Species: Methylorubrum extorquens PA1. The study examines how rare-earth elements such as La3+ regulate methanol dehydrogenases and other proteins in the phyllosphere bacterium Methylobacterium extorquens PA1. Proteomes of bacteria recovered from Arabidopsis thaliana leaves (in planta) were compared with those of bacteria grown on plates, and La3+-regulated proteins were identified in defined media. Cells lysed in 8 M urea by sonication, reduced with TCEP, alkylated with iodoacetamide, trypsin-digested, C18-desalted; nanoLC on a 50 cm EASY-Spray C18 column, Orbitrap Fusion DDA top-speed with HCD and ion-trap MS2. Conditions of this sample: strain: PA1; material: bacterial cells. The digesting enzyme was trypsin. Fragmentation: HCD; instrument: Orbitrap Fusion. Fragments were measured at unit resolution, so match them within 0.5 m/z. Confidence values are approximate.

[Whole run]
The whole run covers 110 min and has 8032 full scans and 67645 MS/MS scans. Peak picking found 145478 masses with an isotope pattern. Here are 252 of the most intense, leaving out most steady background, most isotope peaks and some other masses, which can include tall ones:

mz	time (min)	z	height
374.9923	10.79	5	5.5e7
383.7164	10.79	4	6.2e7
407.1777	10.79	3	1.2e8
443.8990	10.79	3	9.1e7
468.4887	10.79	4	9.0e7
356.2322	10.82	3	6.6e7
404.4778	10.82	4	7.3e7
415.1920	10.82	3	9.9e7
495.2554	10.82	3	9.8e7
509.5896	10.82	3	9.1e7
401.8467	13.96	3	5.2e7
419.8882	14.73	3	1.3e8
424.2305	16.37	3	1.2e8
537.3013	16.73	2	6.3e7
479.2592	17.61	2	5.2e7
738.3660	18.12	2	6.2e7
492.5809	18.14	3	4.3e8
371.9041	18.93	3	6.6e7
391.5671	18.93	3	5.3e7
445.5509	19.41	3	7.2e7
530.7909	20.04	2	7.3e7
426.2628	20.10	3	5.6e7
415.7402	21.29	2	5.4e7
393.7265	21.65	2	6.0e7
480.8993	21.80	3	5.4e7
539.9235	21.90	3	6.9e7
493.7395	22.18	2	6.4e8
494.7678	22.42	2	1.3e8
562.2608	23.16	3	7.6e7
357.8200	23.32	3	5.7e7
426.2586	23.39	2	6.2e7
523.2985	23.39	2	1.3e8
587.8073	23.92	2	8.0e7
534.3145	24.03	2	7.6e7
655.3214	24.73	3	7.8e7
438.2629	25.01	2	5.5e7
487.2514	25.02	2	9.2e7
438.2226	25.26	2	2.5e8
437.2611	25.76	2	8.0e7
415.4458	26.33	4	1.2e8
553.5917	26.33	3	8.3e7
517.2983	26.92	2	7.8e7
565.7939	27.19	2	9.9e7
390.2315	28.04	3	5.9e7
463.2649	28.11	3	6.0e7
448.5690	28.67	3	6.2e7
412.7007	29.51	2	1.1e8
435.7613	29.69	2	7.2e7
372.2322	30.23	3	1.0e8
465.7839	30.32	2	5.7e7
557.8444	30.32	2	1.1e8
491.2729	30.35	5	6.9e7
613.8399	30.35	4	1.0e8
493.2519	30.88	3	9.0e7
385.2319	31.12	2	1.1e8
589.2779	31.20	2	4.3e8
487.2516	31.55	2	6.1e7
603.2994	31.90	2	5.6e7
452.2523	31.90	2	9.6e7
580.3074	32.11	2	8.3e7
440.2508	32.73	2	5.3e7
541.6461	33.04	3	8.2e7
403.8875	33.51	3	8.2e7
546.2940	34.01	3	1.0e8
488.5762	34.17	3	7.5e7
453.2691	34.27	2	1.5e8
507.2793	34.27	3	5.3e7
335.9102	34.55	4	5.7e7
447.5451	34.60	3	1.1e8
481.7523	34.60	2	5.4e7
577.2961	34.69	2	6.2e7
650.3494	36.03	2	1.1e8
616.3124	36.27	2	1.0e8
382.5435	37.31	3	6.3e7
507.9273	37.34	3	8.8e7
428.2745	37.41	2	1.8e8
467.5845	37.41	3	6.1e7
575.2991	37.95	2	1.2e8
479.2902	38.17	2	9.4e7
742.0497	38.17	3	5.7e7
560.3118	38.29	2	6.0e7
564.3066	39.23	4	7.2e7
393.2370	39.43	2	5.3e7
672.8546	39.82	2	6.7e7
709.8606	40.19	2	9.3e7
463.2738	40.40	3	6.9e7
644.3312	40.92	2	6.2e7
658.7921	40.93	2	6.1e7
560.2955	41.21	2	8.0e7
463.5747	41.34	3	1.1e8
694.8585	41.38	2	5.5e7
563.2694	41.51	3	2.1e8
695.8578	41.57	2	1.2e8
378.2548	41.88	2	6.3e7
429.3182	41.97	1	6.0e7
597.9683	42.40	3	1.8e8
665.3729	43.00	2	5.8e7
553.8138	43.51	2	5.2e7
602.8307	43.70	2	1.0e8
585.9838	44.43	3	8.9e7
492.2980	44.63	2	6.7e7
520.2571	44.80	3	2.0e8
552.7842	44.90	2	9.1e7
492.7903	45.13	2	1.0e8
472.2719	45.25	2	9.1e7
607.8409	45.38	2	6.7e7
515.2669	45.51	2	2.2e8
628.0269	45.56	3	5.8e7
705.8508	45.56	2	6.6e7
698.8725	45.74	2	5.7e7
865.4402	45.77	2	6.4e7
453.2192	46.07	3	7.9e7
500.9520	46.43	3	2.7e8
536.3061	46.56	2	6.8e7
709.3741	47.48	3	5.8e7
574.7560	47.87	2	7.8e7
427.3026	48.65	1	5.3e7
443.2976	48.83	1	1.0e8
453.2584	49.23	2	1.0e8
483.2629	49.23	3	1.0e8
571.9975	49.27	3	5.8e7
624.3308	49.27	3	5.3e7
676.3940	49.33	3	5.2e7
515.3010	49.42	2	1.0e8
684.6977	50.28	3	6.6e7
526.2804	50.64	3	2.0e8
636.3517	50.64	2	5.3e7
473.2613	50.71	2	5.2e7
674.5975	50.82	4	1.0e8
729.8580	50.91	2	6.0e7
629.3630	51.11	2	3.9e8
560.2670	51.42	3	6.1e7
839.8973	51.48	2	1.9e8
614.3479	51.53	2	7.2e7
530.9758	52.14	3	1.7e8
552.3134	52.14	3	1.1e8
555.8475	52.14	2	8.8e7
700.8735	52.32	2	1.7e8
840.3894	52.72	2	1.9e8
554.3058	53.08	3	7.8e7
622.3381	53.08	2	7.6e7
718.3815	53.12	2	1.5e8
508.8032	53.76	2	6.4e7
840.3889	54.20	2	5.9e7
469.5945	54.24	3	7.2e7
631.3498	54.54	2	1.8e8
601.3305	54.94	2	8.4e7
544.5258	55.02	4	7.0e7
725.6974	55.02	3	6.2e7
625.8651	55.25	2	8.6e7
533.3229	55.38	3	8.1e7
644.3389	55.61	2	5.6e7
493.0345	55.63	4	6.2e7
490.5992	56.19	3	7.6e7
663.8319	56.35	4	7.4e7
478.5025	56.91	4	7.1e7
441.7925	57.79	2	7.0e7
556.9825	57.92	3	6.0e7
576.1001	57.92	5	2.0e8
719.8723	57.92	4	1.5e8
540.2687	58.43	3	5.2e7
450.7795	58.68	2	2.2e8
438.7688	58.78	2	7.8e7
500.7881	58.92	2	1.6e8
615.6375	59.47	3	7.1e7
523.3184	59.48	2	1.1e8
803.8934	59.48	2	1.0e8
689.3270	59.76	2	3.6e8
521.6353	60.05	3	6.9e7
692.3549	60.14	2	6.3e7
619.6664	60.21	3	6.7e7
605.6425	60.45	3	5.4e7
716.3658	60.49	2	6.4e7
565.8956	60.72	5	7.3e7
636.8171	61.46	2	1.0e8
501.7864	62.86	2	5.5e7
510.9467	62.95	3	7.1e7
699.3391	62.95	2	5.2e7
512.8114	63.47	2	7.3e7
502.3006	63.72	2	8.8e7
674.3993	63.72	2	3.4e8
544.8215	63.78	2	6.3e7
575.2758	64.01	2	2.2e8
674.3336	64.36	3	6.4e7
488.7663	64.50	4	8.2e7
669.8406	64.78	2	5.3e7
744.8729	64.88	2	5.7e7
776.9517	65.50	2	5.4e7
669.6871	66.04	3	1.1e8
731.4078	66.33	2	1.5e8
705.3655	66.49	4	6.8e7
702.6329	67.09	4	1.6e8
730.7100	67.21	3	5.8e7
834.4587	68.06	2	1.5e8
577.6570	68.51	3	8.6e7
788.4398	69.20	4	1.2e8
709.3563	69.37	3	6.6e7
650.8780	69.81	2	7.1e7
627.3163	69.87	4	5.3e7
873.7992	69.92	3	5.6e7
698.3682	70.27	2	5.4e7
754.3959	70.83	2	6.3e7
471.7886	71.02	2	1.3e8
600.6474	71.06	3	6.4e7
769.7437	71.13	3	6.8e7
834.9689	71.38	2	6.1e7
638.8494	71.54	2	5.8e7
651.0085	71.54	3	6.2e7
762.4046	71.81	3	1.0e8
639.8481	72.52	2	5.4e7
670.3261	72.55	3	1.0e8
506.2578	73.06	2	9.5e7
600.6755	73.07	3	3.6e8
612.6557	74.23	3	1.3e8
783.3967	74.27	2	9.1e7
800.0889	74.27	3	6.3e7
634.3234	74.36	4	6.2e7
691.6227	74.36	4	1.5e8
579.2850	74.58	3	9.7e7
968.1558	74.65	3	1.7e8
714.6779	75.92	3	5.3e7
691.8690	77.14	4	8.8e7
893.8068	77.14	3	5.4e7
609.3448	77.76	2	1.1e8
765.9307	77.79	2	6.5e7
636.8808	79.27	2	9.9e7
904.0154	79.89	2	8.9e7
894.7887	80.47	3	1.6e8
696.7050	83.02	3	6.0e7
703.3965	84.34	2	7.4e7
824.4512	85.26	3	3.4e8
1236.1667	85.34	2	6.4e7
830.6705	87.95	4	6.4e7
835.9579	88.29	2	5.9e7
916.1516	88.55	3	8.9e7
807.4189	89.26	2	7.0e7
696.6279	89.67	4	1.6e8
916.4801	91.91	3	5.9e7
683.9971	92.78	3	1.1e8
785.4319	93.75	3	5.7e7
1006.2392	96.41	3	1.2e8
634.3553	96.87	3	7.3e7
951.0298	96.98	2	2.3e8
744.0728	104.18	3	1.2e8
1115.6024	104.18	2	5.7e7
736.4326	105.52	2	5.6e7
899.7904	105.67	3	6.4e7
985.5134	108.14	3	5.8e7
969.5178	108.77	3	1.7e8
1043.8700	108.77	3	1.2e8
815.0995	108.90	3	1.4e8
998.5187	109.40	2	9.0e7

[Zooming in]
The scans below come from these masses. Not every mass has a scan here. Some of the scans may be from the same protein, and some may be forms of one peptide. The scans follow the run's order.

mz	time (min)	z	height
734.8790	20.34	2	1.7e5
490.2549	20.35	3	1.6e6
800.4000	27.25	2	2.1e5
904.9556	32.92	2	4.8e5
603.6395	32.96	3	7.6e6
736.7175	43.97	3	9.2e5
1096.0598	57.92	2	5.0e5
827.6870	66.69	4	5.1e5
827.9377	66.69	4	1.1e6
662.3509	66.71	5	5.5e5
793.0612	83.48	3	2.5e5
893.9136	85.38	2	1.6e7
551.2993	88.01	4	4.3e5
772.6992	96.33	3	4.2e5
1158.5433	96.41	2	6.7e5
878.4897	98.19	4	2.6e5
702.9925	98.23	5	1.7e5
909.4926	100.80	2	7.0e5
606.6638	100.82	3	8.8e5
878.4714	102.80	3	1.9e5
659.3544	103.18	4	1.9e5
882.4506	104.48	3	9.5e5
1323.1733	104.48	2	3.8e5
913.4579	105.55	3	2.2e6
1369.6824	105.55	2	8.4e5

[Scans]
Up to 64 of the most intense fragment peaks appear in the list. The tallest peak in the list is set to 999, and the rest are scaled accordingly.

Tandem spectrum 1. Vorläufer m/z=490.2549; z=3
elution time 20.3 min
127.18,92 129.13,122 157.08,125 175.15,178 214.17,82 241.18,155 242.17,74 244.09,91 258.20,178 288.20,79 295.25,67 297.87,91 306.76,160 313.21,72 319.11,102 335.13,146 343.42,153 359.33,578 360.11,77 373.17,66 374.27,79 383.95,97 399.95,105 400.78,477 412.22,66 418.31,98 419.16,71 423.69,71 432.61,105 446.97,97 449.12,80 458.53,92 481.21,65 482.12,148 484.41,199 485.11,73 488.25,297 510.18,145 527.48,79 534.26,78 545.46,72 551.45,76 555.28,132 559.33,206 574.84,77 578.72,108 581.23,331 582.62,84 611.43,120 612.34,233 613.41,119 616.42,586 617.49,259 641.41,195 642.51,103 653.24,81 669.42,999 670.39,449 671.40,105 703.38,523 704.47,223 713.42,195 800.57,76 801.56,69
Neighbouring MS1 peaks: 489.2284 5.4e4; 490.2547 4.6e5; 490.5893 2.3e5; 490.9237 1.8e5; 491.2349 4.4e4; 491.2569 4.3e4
Peak assignments: 175.15 (y1), 241.18 (b2-NH3), 258.20 (b2), 288.20 (y2), 306.76 (b6++), 335.13 (b7++), 359.33 (y3), 383.95 (b8++), 400.78 (y8++), 418.31 (b9-H2O++), 488.25 (y4), 555.28 (b5), 559.33 (y5), 612.34 (b6), 613.41 (b6 isotope), 616.42 (y6), 617.49 (y6 isotope), 669.42 (b7), 670.39 (b7 isotope), 703.38 (y7), 704.47 (y7 isotope), 800.57 (y8)
Matches:
* TRPEAGGPSGAEALR | 0.99
Protein: ATP phosphoribosyltransferase regulatory subunit (KEC54_08665, A0AAX3WJA5, Methylorubrum extorquens)

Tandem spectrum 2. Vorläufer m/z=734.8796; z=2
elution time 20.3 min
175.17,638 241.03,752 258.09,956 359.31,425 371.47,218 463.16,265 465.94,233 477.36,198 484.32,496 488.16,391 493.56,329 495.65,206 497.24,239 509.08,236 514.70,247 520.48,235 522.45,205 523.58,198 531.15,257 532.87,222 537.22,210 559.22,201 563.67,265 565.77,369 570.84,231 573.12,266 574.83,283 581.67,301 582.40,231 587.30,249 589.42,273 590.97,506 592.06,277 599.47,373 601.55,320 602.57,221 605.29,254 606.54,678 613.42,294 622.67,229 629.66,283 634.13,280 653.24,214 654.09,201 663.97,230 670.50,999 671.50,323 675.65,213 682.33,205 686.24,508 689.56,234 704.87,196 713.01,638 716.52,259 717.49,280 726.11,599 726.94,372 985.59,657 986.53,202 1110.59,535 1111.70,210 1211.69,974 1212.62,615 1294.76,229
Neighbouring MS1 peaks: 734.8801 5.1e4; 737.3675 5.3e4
Same neutral mass as scan 1, at another charge and at about the same time. Shared peaks include scan 1's b2, y1, y3 and y4.
Peak assignments: 175.17 (y1), 258.09 (b2), 359.31 (y3), 484.32 (b4), 488.16 (y4), 493.56 (y11++), 606.54 (y13++), 726.11 (precursor-H2O++), 985.59 (y11), 986.53 (y11 isotope), 1110.59 (b12), 1111.70 (b12 isotope), 1211.69 (y13), 1212.62 (y13 isotope), 1294.76 (b14)
Matches:
* TRPEAGGPSGAEALR | 0.99
Protein: ATP phosphoribosyltransferase regulatory subunit (KEC54_08665, A0AAX3WJA5, Methylorubrum extorquens)

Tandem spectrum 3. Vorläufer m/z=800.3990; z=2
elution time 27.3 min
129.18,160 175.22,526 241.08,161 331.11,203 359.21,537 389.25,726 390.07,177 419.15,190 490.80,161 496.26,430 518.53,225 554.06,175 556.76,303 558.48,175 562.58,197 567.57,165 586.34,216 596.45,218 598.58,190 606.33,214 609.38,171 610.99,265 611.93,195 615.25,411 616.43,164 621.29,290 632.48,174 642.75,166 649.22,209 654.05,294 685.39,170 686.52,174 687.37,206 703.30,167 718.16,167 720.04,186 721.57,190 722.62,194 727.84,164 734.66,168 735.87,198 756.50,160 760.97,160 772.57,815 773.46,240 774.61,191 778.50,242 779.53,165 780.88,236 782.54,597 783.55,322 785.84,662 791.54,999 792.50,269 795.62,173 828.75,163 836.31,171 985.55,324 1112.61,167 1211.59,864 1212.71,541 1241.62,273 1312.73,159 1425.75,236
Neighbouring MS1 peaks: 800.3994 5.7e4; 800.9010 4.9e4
Relative to scan 2, this peptide measures about 131.04 Da heavier. Recurring here: that scan's y1, y3, y11, y13 and y13++. Moved by the same mass: that scan's b2 to 389.25 (b3 here), b4 to 615.25 (b5 here), b12 to 1241.62 (b13 here), b14 to 1425.75 (b15 here).
Peak assignments: 175.22 (y1), 359.21 (y3), 389.25 (b3), 390.07 (b3 isotope), 556.76 (b12++), 606.33 (y13++), 615.25 (b5), 616.43 (y6), 621.29 (b13++), 685.39 (y7-H2O), 686.52 (b6), 703.30 (y7), 791.54 (precursor-H2O++), 985.55 (y11), 1112.61 (b12), 1211.59 (y13), 1212.71 (y13 isotope), 1241.62 (b13), 1312.73 (b14), 1425.75 (b15)
Matches:
* MTRPEAGGPSGAEALR | 0.99
Protein: ATP phosphoribosyltransferase regulatory subunit (KEC54_08665, A0AAX3WJA5, Methylorubrum extorquens)

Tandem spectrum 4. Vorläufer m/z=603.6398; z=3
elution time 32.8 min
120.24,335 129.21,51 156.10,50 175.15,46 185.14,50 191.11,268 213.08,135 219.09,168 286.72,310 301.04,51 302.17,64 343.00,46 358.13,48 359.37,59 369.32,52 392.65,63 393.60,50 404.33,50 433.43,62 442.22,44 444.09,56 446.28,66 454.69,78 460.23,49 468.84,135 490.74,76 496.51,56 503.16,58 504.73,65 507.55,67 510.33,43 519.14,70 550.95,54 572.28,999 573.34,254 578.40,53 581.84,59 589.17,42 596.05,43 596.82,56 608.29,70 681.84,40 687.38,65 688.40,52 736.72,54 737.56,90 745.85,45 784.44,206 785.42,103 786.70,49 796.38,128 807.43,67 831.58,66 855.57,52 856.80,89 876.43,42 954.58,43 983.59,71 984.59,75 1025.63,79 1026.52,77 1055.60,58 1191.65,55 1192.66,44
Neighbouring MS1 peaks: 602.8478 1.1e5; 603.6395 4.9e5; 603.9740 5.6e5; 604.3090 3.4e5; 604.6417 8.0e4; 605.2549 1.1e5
Peak assignments: 120.24 (Imm-F), 175.15 (y1), 191.11 (a2), 219.09 (b2), 286.72 (y6++), 302.17 (b3-H2O), 404.33 (y4), 442.22 (b9++), 468.84 (b10-H2O++), 572.28 (y6), 573.34 (y6 isotope), 687.38 (y7), 784.44 (y8), 785.42 (y8 isotope), 796.38 (y17++), 831.58 (y18++), 855.57 (y9), 954.58 (b10), 983.59 (y11), 1025.63 (b11), 1191.65 (y13), 1192.66 (y13 isotope)
Matches:
* FATQAVHAGAAPDPATGAR | 0.99
Protein: Aminotransferase class I/II-fold pyridoxal phosphate-dependent enzyme (KEC54_17430, A0AAX3W9V1, Methylorubrum extorquens)

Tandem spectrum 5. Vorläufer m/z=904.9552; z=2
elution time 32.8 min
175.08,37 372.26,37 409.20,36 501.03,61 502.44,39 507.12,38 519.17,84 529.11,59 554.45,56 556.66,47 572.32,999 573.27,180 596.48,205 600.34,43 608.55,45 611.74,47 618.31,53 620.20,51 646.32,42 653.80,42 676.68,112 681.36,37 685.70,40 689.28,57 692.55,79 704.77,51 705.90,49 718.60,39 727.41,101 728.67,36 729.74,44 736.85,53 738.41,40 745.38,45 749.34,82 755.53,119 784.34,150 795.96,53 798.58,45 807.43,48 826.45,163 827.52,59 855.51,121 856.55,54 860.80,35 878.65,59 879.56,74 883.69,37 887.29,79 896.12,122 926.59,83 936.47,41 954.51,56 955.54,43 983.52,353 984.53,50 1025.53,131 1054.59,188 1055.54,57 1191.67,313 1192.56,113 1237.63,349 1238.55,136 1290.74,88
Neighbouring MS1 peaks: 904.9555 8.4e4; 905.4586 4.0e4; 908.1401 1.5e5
The same neutral mass as scan 4, in a different charge state and at about the same time. The peaks in common include that scan's b11, y1, y6, y8, y9, y11, y13 and y17++.
Peak assignments: 175.08 (y1), 519.17 (b5), 572.32 (y6), 573.27 (y6 isotope), 596.48 (y13++), 600.34 (b6-H2O), 618.31 (b6), 681.36 (y15++), 727.41 (a7), 738.41 (b7-NH3), 755.53 (b7), 784.34 (y8), 795.96 (y17++), 798.58 (a8), 826.45 (b8), 827.52 (b8 isotope), 855.51 (y9), 856.55 (y9 isotope), 896.12 (precursor-H2O++), 926.59 (y10), 936.47 (b10-H2O), 954.51 (b10), 955.54 (b10 isotope), 983.52 (y11), 984.53 (y11 isotope), 1025.53 (b11), 1054.59 (y12), 1055.54 (y12 isotope), 1191.67 (y13), 1192.56 (y13 isotope), 1237.63 (b13), 1238.55 (b13 isotope), 1290.74 (y14)
Matches:
* FATQAVHAGAAPDPATGAR | 0.99
Protein: Aminotransferase class I/II-fold pyridoxal phosphate-dependent enzyme (KEC54_17430, A0AAX3W9V1, Methylorubrum extorquens)

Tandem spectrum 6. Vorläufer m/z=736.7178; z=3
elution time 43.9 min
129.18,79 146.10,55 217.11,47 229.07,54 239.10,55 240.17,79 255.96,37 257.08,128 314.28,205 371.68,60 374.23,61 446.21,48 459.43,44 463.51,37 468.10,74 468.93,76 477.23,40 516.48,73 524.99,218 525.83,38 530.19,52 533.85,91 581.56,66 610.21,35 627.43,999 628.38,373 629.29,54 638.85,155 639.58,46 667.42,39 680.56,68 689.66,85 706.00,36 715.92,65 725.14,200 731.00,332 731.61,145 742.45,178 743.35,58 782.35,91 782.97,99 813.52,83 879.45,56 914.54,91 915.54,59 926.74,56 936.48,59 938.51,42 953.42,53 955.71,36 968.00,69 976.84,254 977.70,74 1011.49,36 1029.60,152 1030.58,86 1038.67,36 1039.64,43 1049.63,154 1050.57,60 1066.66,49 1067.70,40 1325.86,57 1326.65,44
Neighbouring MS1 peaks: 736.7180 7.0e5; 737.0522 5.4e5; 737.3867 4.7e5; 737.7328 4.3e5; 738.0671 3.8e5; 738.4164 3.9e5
Peak assignments: 239.10 (b2-H2O), 240.17 (b2-NH3), 257.08 (b2), 314.28 (y6++), 374.23 (y3), 524.99 (b10-H2O++), 533.85 (b10++), 627.43 (y6), 638.85 (b12-H2O++), 689.66 (b13-H2O++), 725.14 (b14-H2O++), 731.00 (precursor-H2O+++), 742.45 (y7), 743.35 (y7 isotope), 782.35 (b15-H2O++), 813.52 (y8), 914.54 (y9), 915.54 (y9 isotope), 936.48 (b9-NH3), 953.42 (b9), 976.84 (y19++), 1029.60 (y10), 1030.58 (y10 isotope), 1049.63 (b10-NH3), 1050.57 (b10-NH3 isotope), 1066.66 (b10), 1067.70 (b10 isotope)
Matches:
* QQPVRGEGTLIDTADPGVQAR | 0.99
Protein: Uncharacterized protein (TK0001_0799, A0A2N9AJ85, Methylorubrum extorquens)

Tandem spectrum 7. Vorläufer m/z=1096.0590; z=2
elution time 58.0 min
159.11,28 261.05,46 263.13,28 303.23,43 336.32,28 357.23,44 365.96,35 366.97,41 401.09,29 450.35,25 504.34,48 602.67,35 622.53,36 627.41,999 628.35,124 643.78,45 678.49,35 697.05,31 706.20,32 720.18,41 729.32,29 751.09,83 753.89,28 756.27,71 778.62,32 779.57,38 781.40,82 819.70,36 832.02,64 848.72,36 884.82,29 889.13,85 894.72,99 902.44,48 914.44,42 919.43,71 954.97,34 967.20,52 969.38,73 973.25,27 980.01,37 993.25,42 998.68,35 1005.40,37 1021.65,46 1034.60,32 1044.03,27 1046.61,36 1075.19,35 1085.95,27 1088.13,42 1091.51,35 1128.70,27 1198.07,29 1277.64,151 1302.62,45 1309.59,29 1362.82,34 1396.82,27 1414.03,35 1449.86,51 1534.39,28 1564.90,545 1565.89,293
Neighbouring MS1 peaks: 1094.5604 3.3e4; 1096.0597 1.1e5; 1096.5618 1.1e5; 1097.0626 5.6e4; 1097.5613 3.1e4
Peak assignments: 357.23 (y3-NH3), 627.41 (y6), 628.35 (y6 isotope), 778.62 (b7), 914.44 (y9), 919.43 (b9-NH3), 1021.65 (a10), 1277.64 (b12), 1396.82 (y14-NH3), 1449.86 (b14), 1564.90 (b15), 1565.89 (b15 isotope)
Matches:
* [Gln->pyro-Glu]-QQPVRGEGTLIDTADPGVQAR | 0.90
Protein: Uncharacterized protein (TK0001_0799, A0A2N9AJ85, Methylorubrum extorquens)

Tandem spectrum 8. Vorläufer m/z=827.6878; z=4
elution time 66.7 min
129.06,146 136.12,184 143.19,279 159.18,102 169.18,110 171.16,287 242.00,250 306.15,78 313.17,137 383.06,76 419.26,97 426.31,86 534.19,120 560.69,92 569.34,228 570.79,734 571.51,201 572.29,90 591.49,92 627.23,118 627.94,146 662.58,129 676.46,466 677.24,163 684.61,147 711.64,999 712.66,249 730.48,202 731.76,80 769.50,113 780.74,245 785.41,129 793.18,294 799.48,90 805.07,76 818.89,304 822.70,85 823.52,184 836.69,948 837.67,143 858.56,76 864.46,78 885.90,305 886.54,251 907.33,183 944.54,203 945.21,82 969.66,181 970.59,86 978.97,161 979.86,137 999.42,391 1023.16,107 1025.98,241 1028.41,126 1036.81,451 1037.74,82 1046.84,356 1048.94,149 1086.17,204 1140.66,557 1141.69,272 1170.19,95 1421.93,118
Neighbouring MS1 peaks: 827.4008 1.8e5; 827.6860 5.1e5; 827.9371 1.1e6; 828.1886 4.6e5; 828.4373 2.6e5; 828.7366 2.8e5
Peak assignments: 136.12 (Imm-Y), 143.19 (a2), 159.18 (Imm-W), 171.16 (b2), 242.00 (b3), 313.17 (b4), 534.19 (b10++), 569.34 (b11++), 570.79 (y11++), 676.46 (b13++), 711.64 (y14++), 730.48 (y7), 769.50 (b14++), 780.74 (y22+++), 793.18 (y15++), 818.89 (b15++), 823.52 (precursor-H2O++++), 836.69 (y16++), 858.56 (y8), 864.46 (y24+++), 885.90 (y17++), 907.33 (y25+++), 945.21 (y26+++), 978.97 (y18++), 999.42 (y27+++), 1023.16 (y28+++), 1036.81 (y19++), 1046.84 (y29+++), 1086.17 (y20++), 1140.66 (y11), 1141.69 (y11 isotope), 1170.19 (y22++), 1421.93 (y14)
Matches:
* AVAAYLKDHPAVDWVSYPALPGQKGEALANR | 0.99
Protein: Aminotransferase class I/II-fold pyridoxal phosphate-dependent enzyme (KEC54_17430, A0AAX3W9V1, Methylorubrum extorquens)

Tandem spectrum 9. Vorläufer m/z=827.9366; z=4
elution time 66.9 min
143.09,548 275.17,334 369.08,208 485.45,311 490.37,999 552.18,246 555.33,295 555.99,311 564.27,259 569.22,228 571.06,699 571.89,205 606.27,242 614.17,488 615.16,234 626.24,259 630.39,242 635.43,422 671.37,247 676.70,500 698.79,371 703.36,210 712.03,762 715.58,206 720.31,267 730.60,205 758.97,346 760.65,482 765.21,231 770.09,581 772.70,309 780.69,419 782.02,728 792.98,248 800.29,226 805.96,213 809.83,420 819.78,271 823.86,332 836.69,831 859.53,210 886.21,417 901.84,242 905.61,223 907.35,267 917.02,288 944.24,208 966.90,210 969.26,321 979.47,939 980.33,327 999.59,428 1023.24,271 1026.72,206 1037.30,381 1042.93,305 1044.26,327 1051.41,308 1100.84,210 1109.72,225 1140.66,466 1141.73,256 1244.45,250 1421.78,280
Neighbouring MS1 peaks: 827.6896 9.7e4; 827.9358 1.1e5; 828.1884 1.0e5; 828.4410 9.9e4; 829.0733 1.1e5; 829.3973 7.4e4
Peak assignments: 143.09 (a2), 485.45 (b9++), 569.22 (b11++), 571.06 (y11++), 676.70 (b13++), 730.60 (y7), 780.69 (y22+++), 792.98 (y15++), 836.69 (y16++), 886.21 (y17++), 907.35 (y25+++), 944.24 (b17++), 979.47 (y18++), 999.59 (y27+++), 1023.24 (y28+++), 1140.66 (y11), 1141.73 (y11 isotope), 1421.78 (y14)
Matches:
* AVAAYLKDHPAVDWVSYPALPGQKGEALANR isolated at M+1 | 0.75
* AVAAYLKDHPAVDWVSYPALPGQKGEALAN[Deamidated]R | 0.05
Either deamidation, or the instrument picked a heavier isotope.
Protein: Aminotransferase class I/II-fold pyridoxal phosphate-dependent enzyme (KEC54_17430, A0AAX3W9V1, Methylorubrum extorquens), if the peptide is right

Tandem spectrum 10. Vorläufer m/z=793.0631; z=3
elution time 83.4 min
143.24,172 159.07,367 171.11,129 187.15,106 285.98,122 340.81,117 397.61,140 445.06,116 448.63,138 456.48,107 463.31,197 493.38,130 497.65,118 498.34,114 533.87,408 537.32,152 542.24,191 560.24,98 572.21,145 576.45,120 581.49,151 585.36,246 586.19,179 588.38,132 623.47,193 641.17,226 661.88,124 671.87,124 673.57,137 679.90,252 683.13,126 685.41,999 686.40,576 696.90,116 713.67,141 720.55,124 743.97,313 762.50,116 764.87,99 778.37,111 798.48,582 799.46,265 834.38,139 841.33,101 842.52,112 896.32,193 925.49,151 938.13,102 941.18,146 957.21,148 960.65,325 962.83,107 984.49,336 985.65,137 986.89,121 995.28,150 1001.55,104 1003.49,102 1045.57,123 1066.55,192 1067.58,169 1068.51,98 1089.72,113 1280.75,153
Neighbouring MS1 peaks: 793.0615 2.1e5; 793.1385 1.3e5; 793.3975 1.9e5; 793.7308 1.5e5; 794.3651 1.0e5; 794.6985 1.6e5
Peak assignments: 159.07 (Imm-W), 448.63 (b8++), 498.34 (b9++), 533.87 (b10++), 537.32 (b5), 588.38 (y6), 641.17 (b12++), 685.41 (y7), 686.40 (y7 isotope), 798.48 (y8), 799.46 (y8 isotope), 896.32 (b8), 984.49 (y9), 985.65 (y9 isotope), 1066.55 (b10), 1280.75 (b12)
Matches:
* HAAEQEDDVAVDLWIPSLSGPK | 0.90
Protein: Uncharacterized protein (TK0001_0799, A0A2N9AJ85, Methylorubrum extorquens)

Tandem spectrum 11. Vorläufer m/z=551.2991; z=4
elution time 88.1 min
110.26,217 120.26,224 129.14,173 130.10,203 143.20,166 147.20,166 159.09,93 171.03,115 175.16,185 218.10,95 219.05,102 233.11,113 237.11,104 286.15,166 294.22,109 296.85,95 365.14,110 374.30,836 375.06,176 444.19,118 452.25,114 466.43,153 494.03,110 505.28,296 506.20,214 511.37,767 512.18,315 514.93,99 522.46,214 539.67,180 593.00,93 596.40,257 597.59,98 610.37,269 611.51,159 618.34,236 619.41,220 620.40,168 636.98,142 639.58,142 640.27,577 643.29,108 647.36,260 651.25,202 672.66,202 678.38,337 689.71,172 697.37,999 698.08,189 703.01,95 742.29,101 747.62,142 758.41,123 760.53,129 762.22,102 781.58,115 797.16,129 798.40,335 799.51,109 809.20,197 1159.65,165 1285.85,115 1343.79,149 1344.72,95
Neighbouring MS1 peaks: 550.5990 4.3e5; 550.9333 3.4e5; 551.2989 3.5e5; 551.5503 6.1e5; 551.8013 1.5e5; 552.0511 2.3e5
Peak assignments: 110.26 (Imm-H), 120.26 (Imm-F), 129.14 (y1-H2O), 130.10 (y1-NH3), 143.20 (a2), 147.20 (y1), 159.09 (y3++), 171.03 (b2), 218.10 (y2), 286.15 (b3), 374.30 (y7++), 466.43 (y9++), 511.37 (y5), 512.18 (y5 isotope), 522.46 (b10++), 610.37 (y6), 678.38 (y19+++), 689.71 (y13++), 697.37 (y20+++), 747.62 (y7), 758.41 (y14++), 797.16 (b15++), 1159.65 (y11)
Matches:
* LGDMGLTHAFLDALHVPPVAK | 0.99
Protein: ATP phosphoribosyltransferase regulatory subunit (KEC54_08665, A0AAX3WJA5, Methylorubrum extorquens)

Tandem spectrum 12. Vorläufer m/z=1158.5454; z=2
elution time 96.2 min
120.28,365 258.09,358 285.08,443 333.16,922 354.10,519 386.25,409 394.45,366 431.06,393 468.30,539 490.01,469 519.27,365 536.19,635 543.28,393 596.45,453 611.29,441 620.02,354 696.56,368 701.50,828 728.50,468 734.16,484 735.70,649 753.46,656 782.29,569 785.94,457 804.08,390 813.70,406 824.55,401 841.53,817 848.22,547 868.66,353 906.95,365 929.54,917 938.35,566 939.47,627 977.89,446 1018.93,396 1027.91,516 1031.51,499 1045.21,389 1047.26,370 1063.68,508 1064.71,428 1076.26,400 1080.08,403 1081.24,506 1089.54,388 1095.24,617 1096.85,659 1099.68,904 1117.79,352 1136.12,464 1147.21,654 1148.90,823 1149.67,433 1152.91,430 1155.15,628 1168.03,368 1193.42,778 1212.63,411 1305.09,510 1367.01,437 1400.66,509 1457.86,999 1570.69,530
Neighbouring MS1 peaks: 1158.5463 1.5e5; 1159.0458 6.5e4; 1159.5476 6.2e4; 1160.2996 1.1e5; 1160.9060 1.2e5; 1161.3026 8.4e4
Peak assignments: 333.16 (y2), 519.27 (b6), 696.56 (y5), 728.50 (b8-H2O), 753.46 (y6), 785.94 (y14++), 824.55 (y7), 841.53 (b9-H2O), 939.47 (y8), 1099.68 (y9), 1212.63 (y10), 1400.66 (y12), 1457.86 (y13), 1570.69 (y14)
Matches:
* FLGGSGQVIGGMIC[Carbamidomethyl]DAGTFDWK | 0.99
Protein: Aminotransferase class I/II-fold pyridoxal phosphate-dependent enzyme (KEC54_17430, A0AAX3W9V1, Methylorubrum extorquens)

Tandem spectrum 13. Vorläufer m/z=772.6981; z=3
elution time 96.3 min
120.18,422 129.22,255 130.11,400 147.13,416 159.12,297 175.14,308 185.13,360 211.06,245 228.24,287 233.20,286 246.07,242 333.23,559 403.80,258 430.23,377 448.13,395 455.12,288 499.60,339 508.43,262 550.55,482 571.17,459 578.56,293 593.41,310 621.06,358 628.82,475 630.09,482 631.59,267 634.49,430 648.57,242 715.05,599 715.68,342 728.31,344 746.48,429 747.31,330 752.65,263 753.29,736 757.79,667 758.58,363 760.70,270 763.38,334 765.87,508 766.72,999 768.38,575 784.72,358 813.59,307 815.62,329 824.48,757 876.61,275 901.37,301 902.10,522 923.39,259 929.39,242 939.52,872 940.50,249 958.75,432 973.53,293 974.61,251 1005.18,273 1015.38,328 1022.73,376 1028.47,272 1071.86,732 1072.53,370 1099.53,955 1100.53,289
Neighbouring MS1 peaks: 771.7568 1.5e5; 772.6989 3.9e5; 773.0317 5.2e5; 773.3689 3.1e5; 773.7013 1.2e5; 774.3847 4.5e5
The same neutral mass as scan 12, at another charge and at about the same time. Shared peaks include that scan's y2, y6, y7, y8 and y9.
Peak assignments: 120.18 (Imm-F), 129.22 (y1-H2O), 147.13 (y1), 159.12 (Imm-W), 233.20 (a2), 333.23 (y2), 448.13 (y3), 746.48 (b8), 753.29 (y6), 766.72 (precursor-H2O+++), 824.48 (y7), 939.52 (y8), 940.50 (y8 isotope), 973.53 (b11), 1028.47 (y20++), 1099.53 (y9), 1100.53 (y9 isotope)
Matches:
* FLGGSGQVIGGMIC[Carbamidomethyl]DAGTFDWK | 0.90
Protein: Aminotransferase class I/II-fold pyridoxal phosphate-dependent enzyme (KEC54_17430, A0AAX3W9V1, Methylorubrum extorquens)

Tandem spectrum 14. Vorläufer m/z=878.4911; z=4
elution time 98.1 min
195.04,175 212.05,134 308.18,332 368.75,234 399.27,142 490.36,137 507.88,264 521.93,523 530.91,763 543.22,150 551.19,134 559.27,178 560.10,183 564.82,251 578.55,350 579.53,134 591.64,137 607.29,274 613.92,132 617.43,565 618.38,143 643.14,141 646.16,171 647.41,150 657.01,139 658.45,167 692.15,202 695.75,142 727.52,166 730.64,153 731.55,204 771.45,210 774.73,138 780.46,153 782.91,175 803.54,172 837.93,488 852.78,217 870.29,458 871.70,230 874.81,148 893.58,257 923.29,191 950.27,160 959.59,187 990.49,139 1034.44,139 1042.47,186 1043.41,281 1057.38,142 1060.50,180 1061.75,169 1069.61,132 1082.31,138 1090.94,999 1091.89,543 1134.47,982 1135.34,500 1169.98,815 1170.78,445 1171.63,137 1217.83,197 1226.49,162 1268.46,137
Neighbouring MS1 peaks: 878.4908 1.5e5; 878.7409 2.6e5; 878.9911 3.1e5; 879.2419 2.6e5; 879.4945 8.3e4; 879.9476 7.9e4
Peak assignments: 195.04 (b2), 308.18 (b3), 490.36 (a5), 530.91 (b10++), 559.27 (y5), 617.43 (b6), 618.38 (b6 isotope), 658.45 (y6), 727.52 (y20+++), 730.64 (b7), 771.45 (y7), 780.46 (y22+++), 893.58 (y16++), 950.27 (y17++), 959.59 (b9), 990.49 (b19++), 1042.47 (y19++ or b10-H2O), 1060.50 (b10), 1090.94 (y20++), 1134.47 (y21++), 1169.98 (y22++), 1226.49 (y23++)
Matches:
* HGLPLVIDNTLASPALIRPIEYGADIIVHSTSK | 0.99
Protein: Aminotransferase class I/II-fold pyridoxal phosphate-dependent enzyme (KEC54_17430, A0AAX3W9V1, Methylorubrum extorquens)

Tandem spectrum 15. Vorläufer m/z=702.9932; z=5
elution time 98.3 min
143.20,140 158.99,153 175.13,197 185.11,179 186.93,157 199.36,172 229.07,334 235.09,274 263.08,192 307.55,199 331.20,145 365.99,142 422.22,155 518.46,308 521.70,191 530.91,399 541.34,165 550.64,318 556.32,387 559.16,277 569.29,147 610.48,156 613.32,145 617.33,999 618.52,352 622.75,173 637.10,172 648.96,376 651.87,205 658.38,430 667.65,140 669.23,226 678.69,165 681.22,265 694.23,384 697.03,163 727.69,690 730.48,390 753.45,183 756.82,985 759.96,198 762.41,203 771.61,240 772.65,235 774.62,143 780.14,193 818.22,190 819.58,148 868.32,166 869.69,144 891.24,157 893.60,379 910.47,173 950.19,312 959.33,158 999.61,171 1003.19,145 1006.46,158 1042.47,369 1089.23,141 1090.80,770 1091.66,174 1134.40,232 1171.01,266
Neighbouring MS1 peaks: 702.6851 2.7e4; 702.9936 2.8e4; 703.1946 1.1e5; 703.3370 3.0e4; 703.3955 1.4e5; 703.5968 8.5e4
Same neutral mass as scan 14, in a different charge state and at about the same time. The peaks in common include scan 14's y5, y6, y7, y16++, y17++, y20++, y20+++ and y21++.
Peak assignments: 365.99 (b7++), 422.22 (y4), 518.46 (b5), 530.91 (b10++), 541.34 (y5-H2O), 559.16 (y5), 617.33 (b6), 618.52 (b6 isotope), 658.38 (y6), 727.69 (y20+++), 730.48 (b7), 753.45 (y7-H2O), 756.82 (y21+++), 771.61 (y7), 893.60 (y16++), 950.19 (y17++), 999.61 (y9), 1006.46 (y18++), 1042.47 (y19++), 1090.80 (y20++), 1134.40 (y21++)
Matches:
* HGLPLVIDNTLASPALIRPIEYGADIIVHSTSK | 0.99
Protein: Aminotransferase class I/II-fold pyridoxal phosphate-dependent enzyme (KEC54_17430, A0AAX3W9V1, Methylorubrum extorquens)

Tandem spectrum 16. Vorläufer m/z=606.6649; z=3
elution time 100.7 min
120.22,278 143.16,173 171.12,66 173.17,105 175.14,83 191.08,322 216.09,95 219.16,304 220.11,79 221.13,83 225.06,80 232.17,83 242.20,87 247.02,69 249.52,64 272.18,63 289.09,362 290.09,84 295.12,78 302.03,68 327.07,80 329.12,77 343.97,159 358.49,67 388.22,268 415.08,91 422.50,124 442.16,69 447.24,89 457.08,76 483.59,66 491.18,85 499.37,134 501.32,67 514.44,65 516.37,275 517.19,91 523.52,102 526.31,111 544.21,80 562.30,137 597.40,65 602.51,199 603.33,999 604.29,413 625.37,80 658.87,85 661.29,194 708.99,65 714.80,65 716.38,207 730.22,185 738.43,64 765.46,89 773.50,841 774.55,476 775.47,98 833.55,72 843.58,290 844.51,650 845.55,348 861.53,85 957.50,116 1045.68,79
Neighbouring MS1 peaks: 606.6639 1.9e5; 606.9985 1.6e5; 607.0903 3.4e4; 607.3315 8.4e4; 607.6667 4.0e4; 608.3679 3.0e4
Peak assignments: 120.22 (Imm-F), 175.14 (y1), 191.08 (a2), 219.16 (b2), 232.17 (y2), 272.18 (y3-NH3), 289.09 (y3), 388.22 (y4), 447.24 (b4), 499.37 (y5-NH3), 516.37 (y5), 517.19 (y5 isotope), 523.52 (b10++), 544.21 (b5-H2O), 562.30 (b5), 603.33 (y6), 604.29 (y6 isotope), 661.29 (b6), 716.38 (y7), 765.46 (b15++), 773.50 (y8), 774.55 (y8 isotope), 833.55 (a8), 843.58 (b8-H2O), 844.51 (y9), 845.55 (y9 isotope), 861.53 (b8), 957.50 (y10), 1045.68 (b10)
Matches:
* AFVEDVLSIAGISQVGGR | 0.99
Protein: ATP phosphoribosyltransferase regulatory subunit (KEC54_08665, A0AAX3WJA5, Methylorubrum extorquens)

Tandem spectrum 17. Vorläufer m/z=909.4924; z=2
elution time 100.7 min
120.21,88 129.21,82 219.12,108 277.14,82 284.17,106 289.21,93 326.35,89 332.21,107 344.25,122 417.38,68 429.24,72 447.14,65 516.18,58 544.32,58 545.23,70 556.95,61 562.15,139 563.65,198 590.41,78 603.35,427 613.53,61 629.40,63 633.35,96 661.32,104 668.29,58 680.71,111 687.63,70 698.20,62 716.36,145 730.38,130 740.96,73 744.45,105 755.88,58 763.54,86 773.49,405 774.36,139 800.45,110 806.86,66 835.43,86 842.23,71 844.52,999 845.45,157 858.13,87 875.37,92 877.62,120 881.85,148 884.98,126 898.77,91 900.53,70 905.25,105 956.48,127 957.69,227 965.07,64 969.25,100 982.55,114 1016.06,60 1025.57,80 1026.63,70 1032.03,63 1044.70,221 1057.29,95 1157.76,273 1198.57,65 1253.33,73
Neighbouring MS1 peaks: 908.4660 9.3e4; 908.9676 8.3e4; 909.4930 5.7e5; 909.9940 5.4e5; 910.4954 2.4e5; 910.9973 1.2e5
Same neutral mass as scan 16, in a different charge state and at about the same time. Shared peaks include that scan's b6, y3, y5, y6, y7, y8, y9 and y10.
Peak assignments: 120.21 (Imm-F), 219.12 (b2), 289.21 (y3), 429.24 (b4-H2O), 447.14 (b4), 516.18 (y5), 544.32 (b5-H2O), 545.23 (b5-NH3), 562.15 (b5), 603.35 (y6), 633.35 (a6), 661.32 (b6), 716.36 (y7), 773.49 (y8), 800.45 (y16++), 844.52 (y9), 845.45 (y9 isotope), 900.53 (precursor-H2O++), 956.48 (b9-H2O), 957.69 (y10), 1044.70 (y11), 1157.76 (y12)
Matches:
* AFVEDVLSIAGISQVGGR | 0.99
Protein: ATP phosphoribosyltransferase regulatory subunit (KEC54_08665, A0AAX3WJA5, Methylorubrum extorquens)

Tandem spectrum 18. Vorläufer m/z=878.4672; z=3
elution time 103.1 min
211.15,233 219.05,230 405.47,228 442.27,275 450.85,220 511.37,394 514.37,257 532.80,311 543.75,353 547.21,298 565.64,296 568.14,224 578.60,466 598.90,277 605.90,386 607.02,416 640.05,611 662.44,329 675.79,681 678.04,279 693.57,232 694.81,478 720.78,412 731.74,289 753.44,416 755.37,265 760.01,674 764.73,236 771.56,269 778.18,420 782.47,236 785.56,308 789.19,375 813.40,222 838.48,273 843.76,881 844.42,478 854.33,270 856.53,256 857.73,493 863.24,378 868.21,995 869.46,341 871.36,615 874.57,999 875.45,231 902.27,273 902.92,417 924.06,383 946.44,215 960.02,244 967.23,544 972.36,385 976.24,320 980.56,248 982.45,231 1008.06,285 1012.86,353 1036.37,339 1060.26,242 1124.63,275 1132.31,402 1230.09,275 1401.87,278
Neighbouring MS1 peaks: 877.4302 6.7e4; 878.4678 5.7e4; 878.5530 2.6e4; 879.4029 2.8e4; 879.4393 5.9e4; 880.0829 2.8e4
Peak assignments: 450.85 (b13+++), 511.37 (b9++), 547.21 (b10++), 640.05 (b12++), 675.79 (b13++), 731.74 (b14++), 755.37 (y22+++), 771.56 (y15++), 785.56 (y7), 789.19 (b15++), 838.48 (y8-H2O), 854.33 (b16++), 856.53 (y8), 946.44 (y19++), 980.56 (b19-H2O++), 1132.31 (y22++), 1230.09 (b24++)
Matches:
* TLRELEHAAAADAIDEAAELIIAAR | 0.80
Protein: Uncharacterized protein (TK0001_0799, A0A2N9AJ85, Methylorubrum extorquens), if the peptide is right

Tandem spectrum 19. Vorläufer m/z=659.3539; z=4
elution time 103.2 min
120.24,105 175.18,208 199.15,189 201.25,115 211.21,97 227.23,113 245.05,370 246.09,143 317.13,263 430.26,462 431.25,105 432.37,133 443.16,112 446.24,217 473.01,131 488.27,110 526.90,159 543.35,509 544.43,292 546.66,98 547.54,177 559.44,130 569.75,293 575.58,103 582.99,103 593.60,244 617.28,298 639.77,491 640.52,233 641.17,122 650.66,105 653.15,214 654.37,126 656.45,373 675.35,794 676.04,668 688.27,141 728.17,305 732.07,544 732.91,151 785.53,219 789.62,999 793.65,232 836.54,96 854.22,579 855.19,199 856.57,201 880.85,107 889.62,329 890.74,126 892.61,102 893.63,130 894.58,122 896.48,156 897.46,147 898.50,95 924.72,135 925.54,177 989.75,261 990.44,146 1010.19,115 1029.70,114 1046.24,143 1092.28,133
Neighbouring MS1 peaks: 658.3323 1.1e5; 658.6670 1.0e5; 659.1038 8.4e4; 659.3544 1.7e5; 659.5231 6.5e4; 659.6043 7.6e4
Peak assignments: 175.18 (y1), 317.13 (y3), 430.26 (y4), 431.25 (y4 isotope), 543.35 (y5), 639.77 (b12++), 656.45 (y6), 675.35 (b13++), 732.07 (b14++), 785.53 (y7), 789.62 (b15++), 854.22 (b16++), 856.57 (y8), 889.62 (b17++), 989.75 (b19++), 1046.24 (b20++)
Matches:
* TLRELEHAAAADAIDEAAELIIAAR isolated at M+1 | 0.99
Protein: Uncharacterized protein (TK0001_0799, A0A2N9AJ85, Methylorubrum extorquens)

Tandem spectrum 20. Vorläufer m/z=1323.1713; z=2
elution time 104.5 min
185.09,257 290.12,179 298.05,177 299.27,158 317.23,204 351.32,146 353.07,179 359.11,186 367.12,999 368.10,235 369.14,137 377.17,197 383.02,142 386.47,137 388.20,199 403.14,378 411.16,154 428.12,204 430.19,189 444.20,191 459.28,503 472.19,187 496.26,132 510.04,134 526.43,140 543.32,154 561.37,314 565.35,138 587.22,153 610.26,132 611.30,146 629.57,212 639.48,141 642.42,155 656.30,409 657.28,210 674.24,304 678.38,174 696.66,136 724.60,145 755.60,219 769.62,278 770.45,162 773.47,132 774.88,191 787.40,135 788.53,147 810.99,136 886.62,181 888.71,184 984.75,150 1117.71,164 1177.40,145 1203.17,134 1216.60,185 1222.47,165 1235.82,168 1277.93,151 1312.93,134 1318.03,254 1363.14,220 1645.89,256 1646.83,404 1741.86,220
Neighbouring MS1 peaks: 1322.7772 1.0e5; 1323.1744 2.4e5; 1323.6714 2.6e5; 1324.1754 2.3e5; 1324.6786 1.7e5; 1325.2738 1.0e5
Peak assignments: 185.09 (b2), 298.05 (b3), 317.23 (y3), 388.20 (y4), 430.19 (a4), 459.28 (y5), 587.22 (b5), 611.30 (y7-H2O), 629.57 (y7), 656.30 (b6-H2O), 657.28 (b6-H2O isotope), 674.24 (b6), 774.88 (y15++), 787.40 (b7), 886.62 (b8), 1117.71 (y11), 1216.60 (y12), 1645.89 (y16), 1741.86 (y17-H2O)
Matches:
* AIIC[Carbamidomethyl]ESIVNPC[Carbamidomethyl]ATVMDIEGIAAVAK | 0.99
Protein: Aminotransferase class I/II-fold pyridoxal phosphate-dependent enzyme (KEC54_17430, A0AAX3W9V1, Methylorubrum extorquens)

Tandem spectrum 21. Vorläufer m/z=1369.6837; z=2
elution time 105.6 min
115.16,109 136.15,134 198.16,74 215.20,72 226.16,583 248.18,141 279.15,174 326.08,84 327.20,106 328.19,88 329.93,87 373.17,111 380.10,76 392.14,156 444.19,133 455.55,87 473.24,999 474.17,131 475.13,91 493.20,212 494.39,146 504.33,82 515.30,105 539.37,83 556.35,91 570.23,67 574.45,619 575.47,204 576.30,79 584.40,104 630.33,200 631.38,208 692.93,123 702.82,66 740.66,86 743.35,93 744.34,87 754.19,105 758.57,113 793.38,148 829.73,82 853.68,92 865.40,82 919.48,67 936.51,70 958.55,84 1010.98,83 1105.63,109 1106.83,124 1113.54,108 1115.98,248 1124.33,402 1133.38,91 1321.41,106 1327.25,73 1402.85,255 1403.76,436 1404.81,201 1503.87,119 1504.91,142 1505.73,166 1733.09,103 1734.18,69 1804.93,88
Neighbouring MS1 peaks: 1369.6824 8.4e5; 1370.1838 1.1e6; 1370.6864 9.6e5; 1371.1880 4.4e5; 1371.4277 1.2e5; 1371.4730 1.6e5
Peak assignments: 248.18 (y2), 279.15 (b2), 392.14 (b3), 473.24 (y4), 474.17 (y4 isotope), 493.20 (b4), 556.35 (y5-H2O), 574.45 (y5), 575.47 (y5 isotope), 692.93 (y13-H2O++), 758.57 (y7), 829.73 (y8), 865.40 (b7), 919.48 (b8-NH3), 936.51 (b8), 958.55 (y9), 1010.98 (y19++), 1105.63 (y10), 1402.85 (y13), 1503.87 (y14)
Matches:
* YDLTPQFAADLTPEAFEAAITPQTK | 0.99
Protein: Aminotransferase class I/II-fold pyridoxal phosphate-dependent enzyme (KEC54_17430, A0AAX3W9V1, Methylorubrum extorquens)

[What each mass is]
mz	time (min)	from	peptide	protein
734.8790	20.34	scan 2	TRPEAGGPSGAEALR	ATP phosphoribosyltransferase regulatory subunit (A0AAX3WJA5)
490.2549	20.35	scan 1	TRPEAGGPSGAEALR	ATP phosphoribosyltransferase regulatory subunit (A0AAX3WJA5)
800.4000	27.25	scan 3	MTRPEAGGPSGAEALR	ATP phosphoribosyltransferase regulatory subunit (A0AAX3WJA5)
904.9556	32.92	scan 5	FATQAVHAGAAPDPATGAR	Aminotransferase class I/II-fold pyridoxal phosphate-dependent enzyme (A0AAX3W9V1)
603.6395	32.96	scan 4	FATQAVHAGAAPDPATGAR	Aminotransferase class I/II-fold pyridoxal phosphate-dependent enzyme (A0AAX3W9V1)
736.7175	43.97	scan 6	QQPVRGEGTLIDTADPGVQAR	Uncharacterized protein (A0A2N9AJ85)
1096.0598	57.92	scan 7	[Gln->pyro-Glu]-QQPVRGEGTLIDTADPGVQAR	Uncharacterized protein (A0A2N9AJ85)
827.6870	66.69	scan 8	AVAAYLKDHPAVDWVSYPALPGQKGEALANR	Aminotransferase class I/II-fold pyridoxal phosphate-dependent enzyme (A0AAX3W9V1)
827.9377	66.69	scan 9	AVAAYLKDHPAVDWVSYPALPGQKGEALANR isolated at M+1 (uncertain)	Aminotransferase class I/II-fold pyridoxal phosphate-dependent enzyme (A0AAX3W9V1), if the peptide is right
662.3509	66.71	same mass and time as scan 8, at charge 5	AVAAYLKDHPAVDWVSYPALPGQKGEALANR	Aminotransferase class I/II-fold pyridoxal phosphate-dependent enzyme (A0AAX3W9V1)
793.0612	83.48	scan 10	HAAEQEDDVAVDLWIPSLSGPK	Uncharacterized protein (A0A2N9AJ85)
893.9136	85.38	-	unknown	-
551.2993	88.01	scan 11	LGDMGLTHAFLDALHVPPVAK	ATP phosphoribosyltransferase regulatory subunit (A0AAX3WJA5)
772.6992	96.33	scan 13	FLGGSGQVIGGMIC[Carbamidomethyl]DAGTFDWK	Aminotransferase class I/II-fold pyridoxal phosphate-dependent enzyme (A0AAX3W9V1)
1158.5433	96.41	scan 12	FLGGSGQVIGGMIC[Carbamidomethyl]DAGTFDWK	Aminotransferase class I/II-fold pyridoxal phosphate-dependent enzyme (A0AAX3W9V1)
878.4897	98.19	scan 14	HGLPLVIDNTLASPALIRPIEYGADIIVHSTSK	Aminotransferase class I/II-fold pyridoxal phosphate-dependent enzyme (A0AAX3W9V1)
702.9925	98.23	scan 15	HGLPLVIDNTLASPALIRPIEYGADIIVHSTSK	Aminotransferase class I/II-fold pyridoxal phosphate-dependent enzyme (A0AAX3W9V1)
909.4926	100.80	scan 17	AFVEDVLSIAGISQVGGR	ATP phosphoribosyltransferase regulatory subunit (A0AAX3WJA5)
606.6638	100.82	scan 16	AFVEDVLSIAGISQVGGR	ATP phosphoribosyltransferase regulatory subunit (A0AAX3WJA5)
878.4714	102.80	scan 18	TLRELEHAAAADAIDEAAELIIAAR (uncertain)	Uncharacterized protein (A0A2N9AJ85), if the peptide is right
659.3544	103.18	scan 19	TLRELEHAAAADAIDEAAELIIAAR isolated at M+1	Uncharacterized protein (A0A2N9AJ85)
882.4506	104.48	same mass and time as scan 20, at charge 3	AIIC[Carbamidomethyl]ESIVNPC[Carbamidomethyl]ATVMDIEGIAAVAK	Aminotransferase class I/II-fold pyridoxal phosphate-dependent enzyme (A0AAX3W9V1)
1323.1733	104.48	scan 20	AIIC[Carbamidomethyl]ESIVNPC[Carbamidomethyl]ATVMDIEGIAAVAK	Aminotransferase class I/II-fold pyridoxal phosphate-dependent enzyme (A0AAX3W9V1)
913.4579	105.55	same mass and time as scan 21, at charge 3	YDLTPQFAADLTPEAFEAAITPQTK	Aminotransferase class I/II-fold pyridoxal phosphate-dependent enzyme (A0AAX3W9V1)
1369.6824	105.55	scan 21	YDLTPQFAADLTPEAFEAAITPQTK	Aminotransferase class I/II-fold pyridoxal phosphate-dependent enzyme (A0AAX3W9V1)

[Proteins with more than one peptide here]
- Scans 1, 2, 3, 11, 16 and 17: 4 peptides of ATP phosphoribosyltransferase regulatory subunit (KEC54_08665, A0AAX3WJA5, Methylorubrum extorquens). These scans cover residues 1-16, 148-168 and 211-228 of its 387 residues.
- Scans 4, 5, 8, 12, 13, 14, 15, 20 and 21: 6 peptides of Aminotransferase class I/II-fold pyridoxal phosphate-dependent enzyme (KEC54_17430, A0AAX3W9V1, Methylorubrum extorquens). These scans cover residues 10-28, 128-177, 179-233 and 307-337 of its 435 residues. Scan 9 may belong here too.
- Scans 6, 7, 10 and 19: 3 peptides of Uncharacterized protein (TK0001_0799, A0A2N9AJ85, Methylorubrum extorquens). These scans cover residues 63-84 and 99-144 of its 182 residues. Scan 18 may belong here too.